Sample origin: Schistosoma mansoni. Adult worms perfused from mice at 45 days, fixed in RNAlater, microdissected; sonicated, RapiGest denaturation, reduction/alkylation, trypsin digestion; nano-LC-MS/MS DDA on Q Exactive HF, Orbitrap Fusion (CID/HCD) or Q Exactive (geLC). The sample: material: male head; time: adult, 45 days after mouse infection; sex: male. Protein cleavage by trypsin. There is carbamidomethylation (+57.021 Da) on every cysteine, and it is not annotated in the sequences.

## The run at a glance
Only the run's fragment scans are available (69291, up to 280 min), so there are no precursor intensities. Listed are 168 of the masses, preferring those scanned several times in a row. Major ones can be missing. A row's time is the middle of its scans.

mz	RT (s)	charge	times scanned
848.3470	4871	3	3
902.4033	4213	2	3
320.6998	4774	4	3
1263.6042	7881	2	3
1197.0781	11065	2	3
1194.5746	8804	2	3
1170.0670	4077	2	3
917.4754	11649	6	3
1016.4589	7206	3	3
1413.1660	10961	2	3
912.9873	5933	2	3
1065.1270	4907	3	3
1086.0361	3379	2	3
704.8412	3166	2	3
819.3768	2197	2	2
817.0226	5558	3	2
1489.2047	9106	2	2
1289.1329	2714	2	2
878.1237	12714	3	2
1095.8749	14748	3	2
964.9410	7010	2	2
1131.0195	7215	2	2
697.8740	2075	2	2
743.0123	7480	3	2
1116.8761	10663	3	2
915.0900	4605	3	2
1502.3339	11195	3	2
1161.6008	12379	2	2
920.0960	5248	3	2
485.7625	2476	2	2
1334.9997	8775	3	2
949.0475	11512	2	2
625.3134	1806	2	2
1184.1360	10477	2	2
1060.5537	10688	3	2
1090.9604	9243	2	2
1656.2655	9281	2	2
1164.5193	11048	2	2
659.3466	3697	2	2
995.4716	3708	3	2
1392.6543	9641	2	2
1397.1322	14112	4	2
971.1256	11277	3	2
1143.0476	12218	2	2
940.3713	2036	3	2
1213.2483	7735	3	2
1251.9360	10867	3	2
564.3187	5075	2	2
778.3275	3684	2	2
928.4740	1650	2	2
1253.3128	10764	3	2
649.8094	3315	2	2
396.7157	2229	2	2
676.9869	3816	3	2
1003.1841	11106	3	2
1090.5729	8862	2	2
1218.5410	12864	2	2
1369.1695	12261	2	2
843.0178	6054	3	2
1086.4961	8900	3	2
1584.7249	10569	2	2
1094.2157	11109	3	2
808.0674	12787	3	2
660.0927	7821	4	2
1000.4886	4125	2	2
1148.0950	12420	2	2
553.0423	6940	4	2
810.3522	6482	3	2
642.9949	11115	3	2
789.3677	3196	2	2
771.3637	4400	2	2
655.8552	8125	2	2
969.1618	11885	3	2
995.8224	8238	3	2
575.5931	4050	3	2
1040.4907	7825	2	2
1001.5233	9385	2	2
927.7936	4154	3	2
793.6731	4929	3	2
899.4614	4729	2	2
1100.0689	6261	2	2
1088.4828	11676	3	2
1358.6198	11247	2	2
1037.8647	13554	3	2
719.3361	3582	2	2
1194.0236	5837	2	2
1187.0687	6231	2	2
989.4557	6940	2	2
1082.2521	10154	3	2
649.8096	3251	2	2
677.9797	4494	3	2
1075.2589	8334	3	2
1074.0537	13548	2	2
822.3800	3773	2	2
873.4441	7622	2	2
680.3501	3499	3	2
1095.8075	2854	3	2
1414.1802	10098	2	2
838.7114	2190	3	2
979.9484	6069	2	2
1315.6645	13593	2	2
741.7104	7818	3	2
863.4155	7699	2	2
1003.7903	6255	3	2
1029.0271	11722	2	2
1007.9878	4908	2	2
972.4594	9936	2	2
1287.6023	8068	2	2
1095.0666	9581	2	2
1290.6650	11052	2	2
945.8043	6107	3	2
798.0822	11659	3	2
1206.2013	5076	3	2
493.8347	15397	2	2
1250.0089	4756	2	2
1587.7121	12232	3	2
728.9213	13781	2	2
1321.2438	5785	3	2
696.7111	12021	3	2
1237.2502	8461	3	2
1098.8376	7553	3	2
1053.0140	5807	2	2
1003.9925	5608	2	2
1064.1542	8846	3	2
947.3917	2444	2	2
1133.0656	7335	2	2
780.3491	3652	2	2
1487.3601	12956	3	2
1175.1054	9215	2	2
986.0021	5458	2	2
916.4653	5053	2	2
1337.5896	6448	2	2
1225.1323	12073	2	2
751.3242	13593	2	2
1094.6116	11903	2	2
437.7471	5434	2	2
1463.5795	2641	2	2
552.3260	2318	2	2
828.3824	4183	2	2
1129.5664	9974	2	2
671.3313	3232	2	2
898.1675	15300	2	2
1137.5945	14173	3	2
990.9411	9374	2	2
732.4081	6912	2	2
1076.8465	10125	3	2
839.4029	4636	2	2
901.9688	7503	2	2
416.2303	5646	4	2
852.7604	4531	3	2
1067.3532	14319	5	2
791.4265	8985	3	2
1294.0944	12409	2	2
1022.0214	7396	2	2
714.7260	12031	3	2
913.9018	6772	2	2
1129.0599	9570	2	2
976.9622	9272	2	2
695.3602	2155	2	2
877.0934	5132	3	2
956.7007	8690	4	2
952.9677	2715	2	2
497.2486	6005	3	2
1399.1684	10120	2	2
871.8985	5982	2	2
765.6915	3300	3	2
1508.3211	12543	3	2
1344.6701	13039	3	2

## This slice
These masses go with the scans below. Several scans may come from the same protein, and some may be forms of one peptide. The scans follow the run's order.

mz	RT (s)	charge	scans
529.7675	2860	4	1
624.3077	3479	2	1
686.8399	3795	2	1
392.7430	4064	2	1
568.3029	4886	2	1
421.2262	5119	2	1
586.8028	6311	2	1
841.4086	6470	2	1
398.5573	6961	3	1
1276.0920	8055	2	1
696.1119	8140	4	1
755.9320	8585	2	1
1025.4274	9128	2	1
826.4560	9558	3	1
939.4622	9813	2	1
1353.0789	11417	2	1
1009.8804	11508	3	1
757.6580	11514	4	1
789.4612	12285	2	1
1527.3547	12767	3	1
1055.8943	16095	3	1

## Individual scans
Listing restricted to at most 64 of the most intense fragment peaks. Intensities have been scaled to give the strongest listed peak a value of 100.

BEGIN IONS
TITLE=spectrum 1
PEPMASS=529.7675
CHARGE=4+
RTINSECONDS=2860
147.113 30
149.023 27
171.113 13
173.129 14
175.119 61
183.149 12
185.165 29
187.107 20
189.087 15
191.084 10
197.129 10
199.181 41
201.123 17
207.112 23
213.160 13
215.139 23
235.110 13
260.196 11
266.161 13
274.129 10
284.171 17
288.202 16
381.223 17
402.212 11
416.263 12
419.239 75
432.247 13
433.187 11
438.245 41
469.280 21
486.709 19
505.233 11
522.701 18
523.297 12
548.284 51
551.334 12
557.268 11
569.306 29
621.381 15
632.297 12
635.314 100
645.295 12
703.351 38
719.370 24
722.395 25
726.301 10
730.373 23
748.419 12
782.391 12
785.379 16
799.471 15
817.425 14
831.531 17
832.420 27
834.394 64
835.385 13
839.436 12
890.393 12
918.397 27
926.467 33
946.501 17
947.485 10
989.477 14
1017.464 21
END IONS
What each peak is: 147.113: y1, 266.161: y2-H2O, 274.129: b5-H2O(2+), 284.171: y2, 381.223: y3, 438.245: y4, 551.334: y5, 722.395: y7, 890.393: a8, 918.397: b8, 1017.464: b9
First choice: YKSEGESHVYTIGNIGPHK (highly likely)
Source protein: NDK domain-containing protein (G4V6P7)

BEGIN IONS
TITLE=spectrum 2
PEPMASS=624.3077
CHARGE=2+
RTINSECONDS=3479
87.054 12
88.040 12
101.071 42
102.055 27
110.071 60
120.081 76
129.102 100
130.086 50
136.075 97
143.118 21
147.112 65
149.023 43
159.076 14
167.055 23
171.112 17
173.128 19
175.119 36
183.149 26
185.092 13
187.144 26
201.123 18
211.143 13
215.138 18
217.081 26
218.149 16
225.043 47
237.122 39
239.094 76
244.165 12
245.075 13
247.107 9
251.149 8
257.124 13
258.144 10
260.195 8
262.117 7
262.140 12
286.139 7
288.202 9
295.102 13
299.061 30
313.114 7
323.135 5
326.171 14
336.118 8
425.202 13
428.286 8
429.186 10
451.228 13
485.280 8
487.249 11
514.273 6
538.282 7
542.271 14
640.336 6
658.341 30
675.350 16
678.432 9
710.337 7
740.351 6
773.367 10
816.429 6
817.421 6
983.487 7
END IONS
What each peak is: 88.040: imm. D, 102.055: imm. E, 129.102: y1-H2O, 130.086: y1-NH3, 136.075: imm. Y, 147.112: y1, 237.122: a2, 244.165: y2, 247.107: b2-H2O, 326.171: int(PLD), 640.336: y6-H2O, 658.341: y6, 773.367: y7, 983.487: y9
First choice: TYPLDPSETPK (highly likely)
Source protein: Btz domain-containing protein (A0A3Q0KJ22)

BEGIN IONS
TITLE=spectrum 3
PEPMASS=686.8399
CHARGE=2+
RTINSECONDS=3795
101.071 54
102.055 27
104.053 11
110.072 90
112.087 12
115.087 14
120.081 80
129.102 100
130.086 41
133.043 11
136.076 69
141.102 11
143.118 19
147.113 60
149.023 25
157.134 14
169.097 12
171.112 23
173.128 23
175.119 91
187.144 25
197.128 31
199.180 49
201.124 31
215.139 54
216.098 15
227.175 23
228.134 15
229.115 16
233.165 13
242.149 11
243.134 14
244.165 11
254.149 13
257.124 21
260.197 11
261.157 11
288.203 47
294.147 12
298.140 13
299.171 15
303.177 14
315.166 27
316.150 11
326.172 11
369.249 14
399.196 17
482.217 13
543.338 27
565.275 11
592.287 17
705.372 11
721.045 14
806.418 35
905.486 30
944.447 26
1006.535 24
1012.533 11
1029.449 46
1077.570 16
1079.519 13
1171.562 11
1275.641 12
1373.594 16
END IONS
What each peak is: 102.055: imm. E, 104.053: imm. M, 129.102: y1-H2O, 130.086: y1-NH3, 147.113: y1, 199.180: a2, 227.175: b2, 294.147: y2, 1079.519: b10
First choice: LIEPPEDAVDM[Oxidation]K (about even); else YEQRKTCM[Oxidation]LK (less likely)
The evidence is split between these peptides.
Source protein: NDK domain-containing protein (G4V6P7), if the peptide is right

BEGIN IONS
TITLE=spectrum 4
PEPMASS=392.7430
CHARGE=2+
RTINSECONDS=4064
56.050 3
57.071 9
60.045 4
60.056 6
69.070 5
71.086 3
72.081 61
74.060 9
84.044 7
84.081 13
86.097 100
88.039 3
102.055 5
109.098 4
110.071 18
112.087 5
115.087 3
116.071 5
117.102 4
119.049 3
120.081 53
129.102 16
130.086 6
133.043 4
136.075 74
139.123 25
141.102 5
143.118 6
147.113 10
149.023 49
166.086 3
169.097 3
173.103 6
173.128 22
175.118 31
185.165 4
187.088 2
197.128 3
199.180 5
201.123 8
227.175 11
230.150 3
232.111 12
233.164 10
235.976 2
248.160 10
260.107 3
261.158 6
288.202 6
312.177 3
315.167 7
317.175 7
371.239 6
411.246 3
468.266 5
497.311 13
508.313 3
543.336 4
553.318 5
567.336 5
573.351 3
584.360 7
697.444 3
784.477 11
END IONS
What each peak is: 60.045: a1, 72.081: imm. V, 112.087: imm. R-NH3, 175.118: y1, 371.239: y3, 697.444: y6, 784.477: precursor
First choice: SRVAPVR (more likely than not)
Source protein: Sas10 domain-containing protein (G4VE54), if the peptide is right

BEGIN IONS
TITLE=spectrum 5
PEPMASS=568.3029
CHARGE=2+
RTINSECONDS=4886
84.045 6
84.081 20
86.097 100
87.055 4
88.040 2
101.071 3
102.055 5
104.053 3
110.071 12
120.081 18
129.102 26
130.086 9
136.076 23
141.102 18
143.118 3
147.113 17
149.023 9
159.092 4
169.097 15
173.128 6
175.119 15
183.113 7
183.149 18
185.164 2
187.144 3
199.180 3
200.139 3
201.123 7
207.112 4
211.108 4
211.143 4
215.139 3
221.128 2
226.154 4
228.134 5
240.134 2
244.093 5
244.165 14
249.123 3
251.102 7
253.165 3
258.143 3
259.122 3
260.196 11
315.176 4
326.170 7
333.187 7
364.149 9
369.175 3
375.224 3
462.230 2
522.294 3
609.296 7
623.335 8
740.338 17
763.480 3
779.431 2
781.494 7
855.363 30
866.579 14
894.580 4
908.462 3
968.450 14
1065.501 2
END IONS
What each peak is: 84.045: imm. E-H2O, 84.081: imm. K-NH3, 86.097: imm. L/I, 87.055: imm. N, 88.040: imm. D, 102.055: imm. E, 120.081: imm. F, 129.102: y1-H2O, 130.086: y1-NH3, 147.113: y1, 200.139: a2, 211.108: b2-NH3, 228.134: b2, 240.134: int(GVT-H2O), 258.143: int(GVT), 260.196: y2, 364.149: int(TFD), 375.224: y3, 522.294: y4, 623.335: y5, 779.431: y7, 908.462: y8
First choice: INEGVTFDIK (almost certain)
Source protein: NDK domain-containing protein (G4V6P7)
Probable co-eluting peptide: APIDMFEGTR (2+, m/z 568.77): 169.097: b2, 175.119: y1, 333.187: y3, 462.230: y4, 609.296: y5, 740.338: y6, 855.363: y7, 968.450: y8, 1065.501: y9

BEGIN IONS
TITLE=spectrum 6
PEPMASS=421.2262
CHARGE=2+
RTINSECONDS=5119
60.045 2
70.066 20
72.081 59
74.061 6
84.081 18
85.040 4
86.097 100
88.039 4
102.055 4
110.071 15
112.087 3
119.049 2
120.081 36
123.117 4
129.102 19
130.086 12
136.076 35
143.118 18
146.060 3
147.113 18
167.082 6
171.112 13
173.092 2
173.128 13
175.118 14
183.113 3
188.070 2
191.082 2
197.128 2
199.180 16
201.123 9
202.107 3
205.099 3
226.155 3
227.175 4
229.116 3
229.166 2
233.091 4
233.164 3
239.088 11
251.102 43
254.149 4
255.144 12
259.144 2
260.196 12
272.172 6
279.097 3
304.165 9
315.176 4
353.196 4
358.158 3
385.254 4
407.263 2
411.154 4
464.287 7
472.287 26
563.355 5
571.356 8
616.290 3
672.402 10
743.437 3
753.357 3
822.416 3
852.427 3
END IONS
What each peak is: 72.081: imm. V, 84.081: imm. K-NH3, 86.097: imm. L/I, 88.039: a1, 120.081: imm. F, 129.102: y1-H2O, 130.086: y1-NH3, 136.076: imm. Y, 147.113: y1, 205.099: int(GF), 251.102: a2, 260.196: y2, 279.097: b2, 304.165: int(VGF), 407.263: y3, 464.287: y4, 563.355: y5
First choice: DYVGFLK (highly likely)
Source protein: NDK domain-containing protein (G4V6P7)
Probable co-eluting peptide: VATVSLPR (2+, m/z 421.76): 171.112: b2, 175.118: y1, 272.172: y2, 385.254: y3, 472.287: y4, 571.356: y5, 672.402: y6, 743.437: y7

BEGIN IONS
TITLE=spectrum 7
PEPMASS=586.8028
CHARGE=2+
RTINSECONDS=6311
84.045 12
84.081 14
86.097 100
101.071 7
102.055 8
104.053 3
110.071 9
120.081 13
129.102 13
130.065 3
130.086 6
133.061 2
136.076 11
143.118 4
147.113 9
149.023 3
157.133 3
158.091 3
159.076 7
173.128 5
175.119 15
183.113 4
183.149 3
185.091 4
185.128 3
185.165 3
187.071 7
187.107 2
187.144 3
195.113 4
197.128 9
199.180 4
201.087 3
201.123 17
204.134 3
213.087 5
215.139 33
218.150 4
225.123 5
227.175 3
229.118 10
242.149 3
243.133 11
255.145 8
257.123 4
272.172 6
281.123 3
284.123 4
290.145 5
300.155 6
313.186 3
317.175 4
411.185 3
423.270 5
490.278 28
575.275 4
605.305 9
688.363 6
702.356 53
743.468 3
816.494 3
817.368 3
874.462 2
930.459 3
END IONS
What each peak is: 84.045: imm. E-H2O, 86.097: imm. L/I, 102.055: a1, 120.081: imm. F, 158.091: y1-NH3, 159.076: int(DA-CO), 175.119: y1, 185.091: int(DP-CO), 187.071: int(DA), 199.180: int(LI-CO), 201.123: int(ID-CO), 213.087: int(DP), 215.139: a2, 225.123: b2-H2O, 227.175: int(LI), 229.118: int(ID), 243.133: b2, 255.145: y2-NH3, 272.172: y2, 284.123: int(PDA), 490.278: y4, 605.305: y5, 702.356: y6, 817.368: y7, 930.459: y8
First choice: ELIDPDAFPR (almost certain)
Source protein: NDK domain-containing protein (G4V6P7)

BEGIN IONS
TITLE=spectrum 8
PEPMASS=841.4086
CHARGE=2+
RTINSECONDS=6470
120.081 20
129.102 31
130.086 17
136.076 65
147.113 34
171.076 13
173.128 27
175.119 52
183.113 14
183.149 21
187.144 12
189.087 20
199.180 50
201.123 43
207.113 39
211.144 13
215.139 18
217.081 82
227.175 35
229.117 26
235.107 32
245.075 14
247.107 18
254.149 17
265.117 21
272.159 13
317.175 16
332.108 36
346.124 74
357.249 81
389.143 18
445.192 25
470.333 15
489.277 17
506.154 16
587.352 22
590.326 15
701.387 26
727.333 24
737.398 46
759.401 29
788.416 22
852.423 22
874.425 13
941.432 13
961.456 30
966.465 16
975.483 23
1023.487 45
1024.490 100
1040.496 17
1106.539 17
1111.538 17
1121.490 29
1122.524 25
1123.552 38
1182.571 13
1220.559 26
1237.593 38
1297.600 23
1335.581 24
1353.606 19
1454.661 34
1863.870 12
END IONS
What each peak is: 129.102: y1-H2O, 130.086: y1-NH3, 136.076: imm. Y, 147.113: y1, 189.087: a2, 217.081: b2, 346.124: b3, 357.249: y3, 445.192: b4, 470.333: y4, 506.154: int(CDTE), 975.483: y8
First choice: TDEVYVCDTEIPIK (highly likely)
Source protein: Lysosome-associated membrane glycoprotein 2 (A0A5K4FCE2)

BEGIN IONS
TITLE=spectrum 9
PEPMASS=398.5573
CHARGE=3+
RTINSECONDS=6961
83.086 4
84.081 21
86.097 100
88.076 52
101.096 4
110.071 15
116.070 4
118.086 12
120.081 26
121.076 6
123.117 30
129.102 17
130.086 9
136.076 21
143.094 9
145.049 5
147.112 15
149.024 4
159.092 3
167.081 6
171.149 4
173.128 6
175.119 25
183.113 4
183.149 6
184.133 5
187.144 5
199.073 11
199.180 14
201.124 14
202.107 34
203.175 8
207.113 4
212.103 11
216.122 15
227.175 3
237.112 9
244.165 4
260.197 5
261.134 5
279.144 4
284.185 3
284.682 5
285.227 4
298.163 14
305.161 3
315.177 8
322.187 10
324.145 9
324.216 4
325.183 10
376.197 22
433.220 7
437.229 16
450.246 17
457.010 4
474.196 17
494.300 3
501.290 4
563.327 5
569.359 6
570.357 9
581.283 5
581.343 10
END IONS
What each peak is: 86.097: imm. L/I, 110.071: imm. H, 120.081: imm. F, 159.092: imm. W, 175.119: y1, 305.161: y2-NH3, 322.187: y2, 324.145: b2, 433.220: y3-NH3, 437.229: b3, 450.246: y3, 563.327: y4
First choice: WHLPPLQFR (almost certain)
Source protein: Small ribosomal subunit protein mS25 (G4LVF9)

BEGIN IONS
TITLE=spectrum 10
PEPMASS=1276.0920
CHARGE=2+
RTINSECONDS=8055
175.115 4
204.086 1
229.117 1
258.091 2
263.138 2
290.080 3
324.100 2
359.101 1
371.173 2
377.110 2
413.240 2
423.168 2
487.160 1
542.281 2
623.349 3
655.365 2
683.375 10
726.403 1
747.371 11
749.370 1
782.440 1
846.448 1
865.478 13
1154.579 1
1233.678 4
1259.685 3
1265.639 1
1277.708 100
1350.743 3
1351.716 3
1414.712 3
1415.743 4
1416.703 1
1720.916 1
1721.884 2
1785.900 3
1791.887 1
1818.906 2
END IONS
What each peak is: 263.138: b2, 423.168: b3, 683.375: y7-CH4SO, 747.371: y7, 782.440: y8-CH4SO, 846.448: y8, 1414.712: y14
First choice: VYCESQPCLPVGLSDVPGEAM[Oxidation]VK (about even)
Source protein: Casein kinase II subunit beta (G4VM90), if the peptide is right

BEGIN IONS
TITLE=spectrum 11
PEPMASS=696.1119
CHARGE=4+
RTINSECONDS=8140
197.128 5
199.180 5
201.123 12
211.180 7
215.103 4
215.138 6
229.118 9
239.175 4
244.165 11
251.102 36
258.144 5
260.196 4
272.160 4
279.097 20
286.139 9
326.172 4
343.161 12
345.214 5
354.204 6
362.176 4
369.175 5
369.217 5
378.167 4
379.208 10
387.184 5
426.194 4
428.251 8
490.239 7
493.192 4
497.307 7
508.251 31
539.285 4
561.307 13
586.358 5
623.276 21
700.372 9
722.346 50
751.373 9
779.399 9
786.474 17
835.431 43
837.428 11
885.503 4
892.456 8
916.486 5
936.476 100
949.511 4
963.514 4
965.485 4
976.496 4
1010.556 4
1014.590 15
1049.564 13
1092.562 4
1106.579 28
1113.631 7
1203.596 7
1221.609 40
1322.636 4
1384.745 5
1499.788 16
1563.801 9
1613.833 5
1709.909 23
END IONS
What each peak is: 260.196: y2, 369.217: b4-H2O, 586.358: y5-H2O, 1010.556: y9, 1384.745: y12, 1499.788: y13, 1709.909: y15
First choice: TALTVLGGEDDPIDFARPPPDTDKLK (about even)
Source protein: NDK domain-containing protein (G4V6P7), if the peptide is right

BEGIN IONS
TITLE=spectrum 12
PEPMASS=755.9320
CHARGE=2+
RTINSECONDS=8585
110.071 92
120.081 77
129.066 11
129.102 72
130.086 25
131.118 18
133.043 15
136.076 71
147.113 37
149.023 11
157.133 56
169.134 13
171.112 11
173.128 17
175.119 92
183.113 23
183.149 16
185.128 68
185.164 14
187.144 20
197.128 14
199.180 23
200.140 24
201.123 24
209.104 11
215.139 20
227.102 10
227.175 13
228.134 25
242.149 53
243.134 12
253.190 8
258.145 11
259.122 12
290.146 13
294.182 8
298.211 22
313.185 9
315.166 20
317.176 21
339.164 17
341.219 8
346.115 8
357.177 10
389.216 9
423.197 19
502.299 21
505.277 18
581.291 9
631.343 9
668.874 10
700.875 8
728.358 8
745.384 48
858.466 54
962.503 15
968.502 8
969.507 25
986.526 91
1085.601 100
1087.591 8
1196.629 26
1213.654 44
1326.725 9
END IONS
What each peak is: 157.133: a2, 175.119: y1, 185.128: b2, 199.180: int(LL-CO), 200.140: int(QV-CO), 215.139: int(EL-CO), 227.175: int(LL), 228.134: int(QV), 242.149: int(LQ), 243.134: int(EL), 290.146: y2, 298.211: b3, 339.164: int(LNE-H2O), 341.219: int(LQV), 357.177: int(LNE), 389.216: y3, 502.299: y4, 631.343: y5, 728.358: y6-NH3, 745.384: y6, 858.466: y7, 969.507: y8-NH3, 986.526: y8, 1085.601: y9, 1196.629: y10-NH3, 1213.654: y10
First choice: ALLQVQLNELVDR (almost certain)
Source protein: NDK domain-containing protein (G4V6P7)

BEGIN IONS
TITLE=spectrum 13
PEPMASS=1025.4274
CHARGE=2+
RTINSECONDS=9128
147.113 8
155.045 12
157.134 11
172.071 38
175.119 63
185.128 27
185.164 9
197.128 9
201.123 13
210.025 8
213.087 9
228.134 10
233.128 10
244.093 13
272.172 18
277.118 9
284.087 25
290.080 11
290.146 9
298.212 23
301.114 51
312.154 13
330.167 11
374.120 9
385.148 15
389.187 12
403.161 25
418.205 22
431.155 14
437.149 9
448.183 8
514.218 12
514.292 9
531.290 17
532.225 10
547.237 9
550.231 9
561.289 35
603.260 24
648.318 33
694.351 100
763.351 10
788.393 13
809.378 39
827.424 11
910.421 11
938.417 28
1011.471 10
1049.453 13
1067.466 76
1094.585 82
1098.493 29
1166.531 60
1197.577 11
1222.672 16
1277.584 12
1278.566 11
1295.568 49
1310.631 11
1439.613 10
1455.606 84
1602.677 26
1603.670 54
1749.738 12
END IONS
What each peak is: 155.045: b2-NH3, 172.071: b2, 175.119: y1, 244.093: int(NE), 277.118: int(EF), 284.087: b3-NH3, 290.080: int(CE), 290.146: y2, 301.114: b3, 374.120: int(EED), 418.205: y3, 431.155: b4-NH3, 437.149: int(FCE), 448.183: b4, 531.290: y4, 694.351: y5, 809.378: y6, 938.417: y7, 1049.453: y8-H2O, 1067.466: y8, 1166.531: y9, 1295.568: y10, 1455.606: y11, 1602.677: y12, 1749.738: y13
First choice: GNEFFCEVEEDYIQDR (almost certain)
Source protein: Casein kinase II subunit beta (G4VM90)

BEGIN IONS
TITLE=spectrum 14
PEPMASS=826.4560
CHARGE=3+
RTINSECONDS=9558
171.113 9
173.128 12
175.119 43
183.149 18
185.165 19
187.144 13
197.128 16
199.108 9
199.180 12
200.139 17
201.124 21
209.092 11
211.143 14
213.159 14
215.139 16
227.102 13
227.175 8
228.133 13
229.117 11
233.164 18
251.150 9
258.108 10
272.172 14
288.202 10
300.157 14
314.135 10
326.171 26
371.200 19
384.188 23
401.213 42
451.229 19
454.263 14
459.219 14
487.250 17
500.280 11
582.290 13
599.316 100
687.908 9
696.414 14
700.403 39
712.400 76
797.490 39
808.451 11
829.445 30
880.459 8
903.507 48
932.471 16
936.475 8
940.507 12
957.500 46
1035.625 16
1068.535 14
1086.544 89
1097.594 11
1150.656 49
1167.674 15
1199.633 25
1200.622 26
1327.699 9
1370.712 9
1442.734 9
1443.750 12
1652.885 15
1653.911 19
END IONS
What each peak is: 173.128: int(SL-CO), 175.119: y1, 183.149: int(IP-CO), 185.165: int(LV-CO), 197.128: int(VP), 199.108: int(PE-CO), 199.180: int(II-CO), 201.124: int(SL), 209.092: int(PE-H2O), 211.143: int(IP), 213.159: int(LV), 227.102: int(PE), 227.175: int(II), 229.117: int(DL), 258.108: int(EQ), 300.157: b5(2+), 326.171: int(PLD), 371.200: b3, 384.188: y3-NH3, 401.213: y3, 454.263: int(PLDK), 500.280: y4, 582.290: b5-NH3, 599.316: b5, 687.908: b12-NH3(2+), 696.414: b12(2+), 700.403: y6, 712.400: b6, 808.451: b7-NH3, 829.445: y7, 957.500: y8, 1035.625: b9, 1068.535: y9-H2O, 1086.544: y9, 1150.656: b10, 1199.633: y10, 1327.699: y11, 1442.734: y12, 1652.885: y14
First choice: RVDLDIIPLDKLEQESLVPER (almost certain)
Source protein: NDK domain-containing protein (G4V6P7)

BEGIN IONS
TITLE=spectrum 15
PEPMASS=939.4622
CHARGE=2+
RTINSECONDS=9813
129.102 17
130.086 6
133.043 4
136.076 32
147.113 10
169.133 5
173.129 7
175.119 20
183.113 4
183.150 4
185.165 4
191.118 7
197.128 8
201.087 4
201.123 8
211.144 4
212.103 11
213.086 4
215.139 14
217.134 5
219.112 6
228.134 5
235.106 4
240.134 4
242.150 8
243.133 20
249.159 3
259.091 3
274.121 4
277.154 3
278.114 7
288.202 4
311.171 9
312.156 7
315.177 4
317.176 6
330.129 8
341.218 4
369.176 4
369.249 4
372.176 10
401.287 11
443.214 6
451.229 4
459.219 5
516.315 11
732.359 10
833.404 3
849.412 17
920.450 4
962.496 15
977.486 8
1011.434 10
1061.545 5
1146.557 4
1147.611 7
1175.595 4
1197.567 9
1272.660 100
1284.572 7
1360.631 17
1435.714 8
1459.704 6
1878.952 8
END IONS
What each peak is: 136.076: imm. Y, 173.129: int(LS-CO), 175.119: y1, 183.113: int(LS-H2O), 201.087: int(EA), 201.123: int(LS), 212.103: int(PN), 215.139: a2, 235.106: int(AY), 243.133: b2, 259.091: int(EE), 288.202: y2, 311.171: int(PNV), 330.129: int(EEA), 372.176: b3, 401.287: y3, 443.214: b4, 516.315: y4, 849.412: y7, 962.496: y8, 1272.660: y11, 1435.714: y12
First choice: LEEAYPNVLSMDDLIR (highly likely)
Source protein: NDK domain-containing protein (G4V6P7)

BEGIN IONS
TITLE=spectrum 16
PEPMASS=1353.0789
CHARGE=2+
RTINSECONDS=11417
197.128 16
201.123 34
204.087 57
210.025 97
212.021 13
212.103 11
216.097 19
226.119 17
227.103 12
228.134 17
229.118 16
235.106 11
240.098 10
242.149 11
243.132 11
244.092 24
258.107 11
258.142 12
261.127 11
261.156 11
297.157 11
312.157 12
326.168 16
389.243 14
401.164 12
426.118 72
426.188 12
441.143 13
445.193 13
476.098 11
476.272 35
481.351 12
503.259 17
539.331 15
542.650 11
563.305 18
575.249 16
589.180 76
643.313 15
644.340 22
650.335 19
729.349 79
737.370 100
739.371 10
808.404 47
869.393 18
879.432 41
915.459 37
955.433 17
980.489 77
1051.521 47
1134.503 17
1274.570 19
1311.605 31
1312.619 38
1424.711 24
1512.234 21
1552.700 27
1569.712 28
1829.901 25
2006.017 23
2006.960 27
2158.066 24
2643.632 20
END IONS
What each peak is: none
First choice: none found

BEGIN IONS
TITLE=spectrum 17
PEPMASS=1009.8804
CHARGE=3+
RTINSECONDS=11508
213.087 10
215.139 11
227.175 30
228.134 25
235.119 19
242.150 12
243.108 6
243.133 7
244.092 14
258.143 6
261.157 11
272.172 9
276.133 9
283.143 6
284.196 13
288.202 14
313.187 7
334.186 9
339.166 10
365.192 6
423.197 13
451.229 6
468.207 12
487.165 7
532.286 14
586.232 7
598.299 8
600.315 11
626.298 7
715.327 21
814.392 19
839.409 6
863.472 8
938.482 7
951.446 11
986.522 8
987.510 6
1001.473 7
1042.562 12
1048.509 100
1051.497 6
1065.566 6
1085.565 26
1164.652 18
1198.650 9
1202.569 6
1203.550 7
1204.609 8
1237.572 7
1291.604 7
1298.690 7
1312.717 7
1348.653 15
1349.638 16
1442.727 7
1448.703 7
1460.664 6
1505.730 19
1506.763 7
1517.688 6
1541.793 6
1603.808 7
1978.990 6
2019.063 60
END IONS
What each peak is: 227.175: b2, 242.150: int(LGA), 258.143: y2-H2O, 276.133: int(GAF), 284.196: b3, 313.187: int(VGVG), 334.186: int(VPH), 365.192: int(VQH), 715.327: y5, 814.392: y6, 951.446: y7, 1048.509: y8, 1065.566: b10, 1164.652: b11, 1348.653: y12, 1603.808: y15
First choice: LLGAFQAVQHVFLVGVGGSVPHVYEFEK (highly likely)
Source protein: NDK domain-containing protein (G4V6P7)

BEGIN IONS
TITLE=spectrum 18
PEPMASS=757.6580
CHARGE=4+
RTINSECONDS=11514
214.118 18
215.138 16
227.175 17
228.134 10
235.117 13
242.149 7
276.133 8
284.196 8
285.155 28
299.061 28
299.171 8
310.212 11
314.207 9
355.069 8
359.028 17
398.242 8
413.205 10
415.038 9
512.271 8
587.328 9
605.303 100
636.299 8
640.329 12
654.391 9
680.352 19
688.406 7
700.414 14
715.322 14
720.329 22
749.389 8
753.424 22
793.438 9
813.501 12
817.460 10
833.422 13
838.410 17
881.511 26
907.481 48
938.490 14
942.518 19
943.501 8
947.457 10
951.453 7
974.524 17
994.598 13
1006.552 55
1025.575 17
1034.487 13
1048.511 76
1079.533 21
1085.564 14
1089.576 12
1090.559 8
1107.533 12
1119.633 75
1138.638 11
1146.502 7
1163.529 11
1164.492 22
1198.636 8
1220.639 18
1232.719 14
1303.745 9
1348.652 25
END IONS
The same neutral mass as scan 17, at another charge and at about the same time. The peaks in common include that scan's b2, b3, y5, y7, y8 and y12.
What each peak is: 227.175: b2, 284.196: b3, 715.322: y5, 951.453: y7, 1048.511: y8, 1348.652: y12
First choice: LLGAFQAVQHVFLVGVGGSVPHVYEFEK (about even)
Source protein: NDK domain-containing protein (G4V6P7), if the peptide is right
Probable co-eluting peptide: KLPSEVVQLLESNIDPFADR (3+, m/z 757.40): 605.303: y5, 720.329: y6, 881.511: b8, 947.457: y8, 994.598: b9, 1034.487: y9, 1163.529: y10

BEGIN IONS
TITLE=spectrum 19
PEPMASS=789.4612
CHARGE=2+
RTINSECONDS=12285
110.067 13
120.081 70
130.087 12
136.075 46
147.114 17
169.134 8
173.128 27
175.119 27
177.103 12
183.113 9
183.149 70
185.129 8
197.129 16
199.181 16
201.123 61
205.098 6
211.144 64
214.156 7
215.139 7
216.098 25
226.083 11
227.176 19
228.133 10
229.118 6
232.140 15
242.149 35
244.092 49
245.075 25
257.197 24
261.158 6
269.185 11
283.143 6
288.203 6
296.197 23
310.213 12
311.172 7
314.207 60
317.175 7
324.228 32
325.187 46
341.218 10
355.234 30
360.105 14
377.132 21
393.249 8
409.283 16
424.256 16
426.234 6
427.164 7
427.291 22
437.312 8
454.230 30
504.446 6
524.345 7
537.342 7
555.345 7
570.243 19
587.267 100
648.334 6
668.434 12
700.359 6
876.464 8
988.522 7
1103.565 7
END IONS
What each peak is: 173.128: a2, 183.113: b2-H2O, 201.123: b2, 245.075: y2-H2O, 296.197: b3-H2O, 314.207: b3, 324.228: int(LPL), 325.187: int(PIN), 355.234: int(ILQ), 360.105: y3-NH3, 377.132: y3, 409.283: b4-H2O, 427.291: b4, 437.312: int(LPLI), 454.230: int(PINE), 537.342: b5-H2O, 555.345: b5, 570.243: y5-NH3, 587.267: y5, 668.434: b6
First choice: SIILQLPLIPINED (almost certain)
Source protein: NDK domain-containing protein (G4V6P7)

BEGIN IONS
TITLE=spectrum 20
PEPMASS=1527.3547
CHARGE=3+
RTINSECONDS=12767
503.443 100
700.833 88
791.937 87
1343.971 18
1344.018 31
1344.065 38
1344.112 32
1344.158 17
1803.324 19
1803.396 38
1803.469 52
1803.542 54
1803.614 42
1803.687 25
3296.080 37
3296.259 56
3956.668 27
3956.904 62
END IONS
What each peak is: none
First choice: unidentified

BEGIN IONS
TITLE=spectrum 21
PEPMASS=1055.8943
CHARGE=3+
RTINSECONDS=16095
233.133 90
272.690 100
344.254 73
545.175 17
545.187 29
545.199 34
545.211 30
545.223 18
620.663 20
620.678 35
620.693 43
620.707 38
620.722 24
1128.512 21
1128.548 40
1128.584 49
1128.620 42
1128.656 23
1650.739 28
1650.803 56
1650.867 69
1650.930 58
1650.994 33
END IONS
What each peak is: 1128.584: y9, 1128.620: b19(2+)
First choice: YASLLKAYFTHRLQFTPAFHHNPIHR (about even)
Source protein: Sas10 domain-containing protein (G4VE54), if the peptide is right

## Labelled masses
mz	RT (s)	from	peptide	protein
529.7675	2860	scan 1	YKSEGESHVYTIGNIGPHK	NDK domain-containing protein (G4V6P7)
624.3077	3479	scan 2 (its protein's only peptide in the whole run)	TYPLDPSETPK	Btz domain-containing protein (A0A3Q0KJ22) (rests on one peptide)
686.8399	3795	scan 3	LIEPPEDAVDM[Oxidation]K (uncertain)	NDK domain-containing protein (G4V6P7), if the peptide is right
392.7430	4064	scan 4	SRVAPVR (uncertain)	Sas10 domain-containing protein (G4VE54), if the peptide is right
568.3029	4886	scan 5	INEGVTFDIK	NDK domain-containing protein (G4V6P7)
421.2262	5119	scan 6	DYVGFLK	NDK domain-containing protein (G4V6P7)
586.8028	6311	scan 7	ELIDPDAFPR	NDK domain-containing protein (G4V6P7)
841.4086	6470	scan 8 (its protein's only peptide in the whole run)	TDEVYVCDTEIPIK	Lysosome-associated membrane glycoprotein 2 (A0A5K4FCE2) (rests on one peptide)
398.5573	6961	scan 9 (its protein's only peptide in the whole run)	WHLPPLQFR	Small ribosomal subunit protein mS25 (G4LVF9) (rests on one peptide)
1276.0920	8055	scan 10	VYCESQPCLPVGLSDVPGEAM[Oxidation]VK (uncertain)	Casein kinase II subunit beta (G4VM90), if the peptide is right
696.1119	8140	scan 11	TALTVLGGEDDPIDFARPPPDTDKLK (uncertain)	NDK domain-containing protein (G4V6P7), if the peptide is right
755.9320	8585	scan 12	ALLQVQLNELVDR	NDK domain-containing protein (G4V6P7)
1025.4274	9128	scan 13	GNEFFCEVEEDYIQDR	Casein kinase II subunit beta (G4VM90)
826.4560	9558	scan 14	RVDLDIIPLDKLEQESLVPER	NDK domain-containing protein (G4V6P7)
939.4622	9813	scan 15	LEEAYPNVLSMDDLIR	NDK domain-containing protein (G4V6P7)
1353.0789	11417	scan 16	unknown	-
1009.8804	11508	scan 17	LLGAFQAVQHVFLVGVGGSVPHVYEFEK	NDK domain-containing protein (G4V6P7)
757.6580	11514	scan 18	LLGAFQAVQHVFLVGVGGSVPHVYEFEK (uncertain)	NDK domain-containing protein (G4V6P7), if the peptide is right
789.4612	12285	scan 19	SIILQLPLIPINED	NDK domain-containing protein (G4V6P7)
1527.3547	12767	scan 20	unknown	-
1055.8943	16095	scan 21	YASLLKAYFTHRLQFTPAFHHNPIHR (only a guess)	Sas10 domain-containing protein (G4VE54), if the peptide is right

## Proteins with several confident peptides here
- Scans 1, 5, 6, 7, 12, 14, 15, 17 and 19: 9 peptides of NDK domain-containing protein (G4V6P7). These scans cover residues 107-123, 139-159, 176-191, 199-211, 286-304, 330-357, 484-493 and 593-606 of its 606 residues. Scans 3, 11 and 18 may belong here too.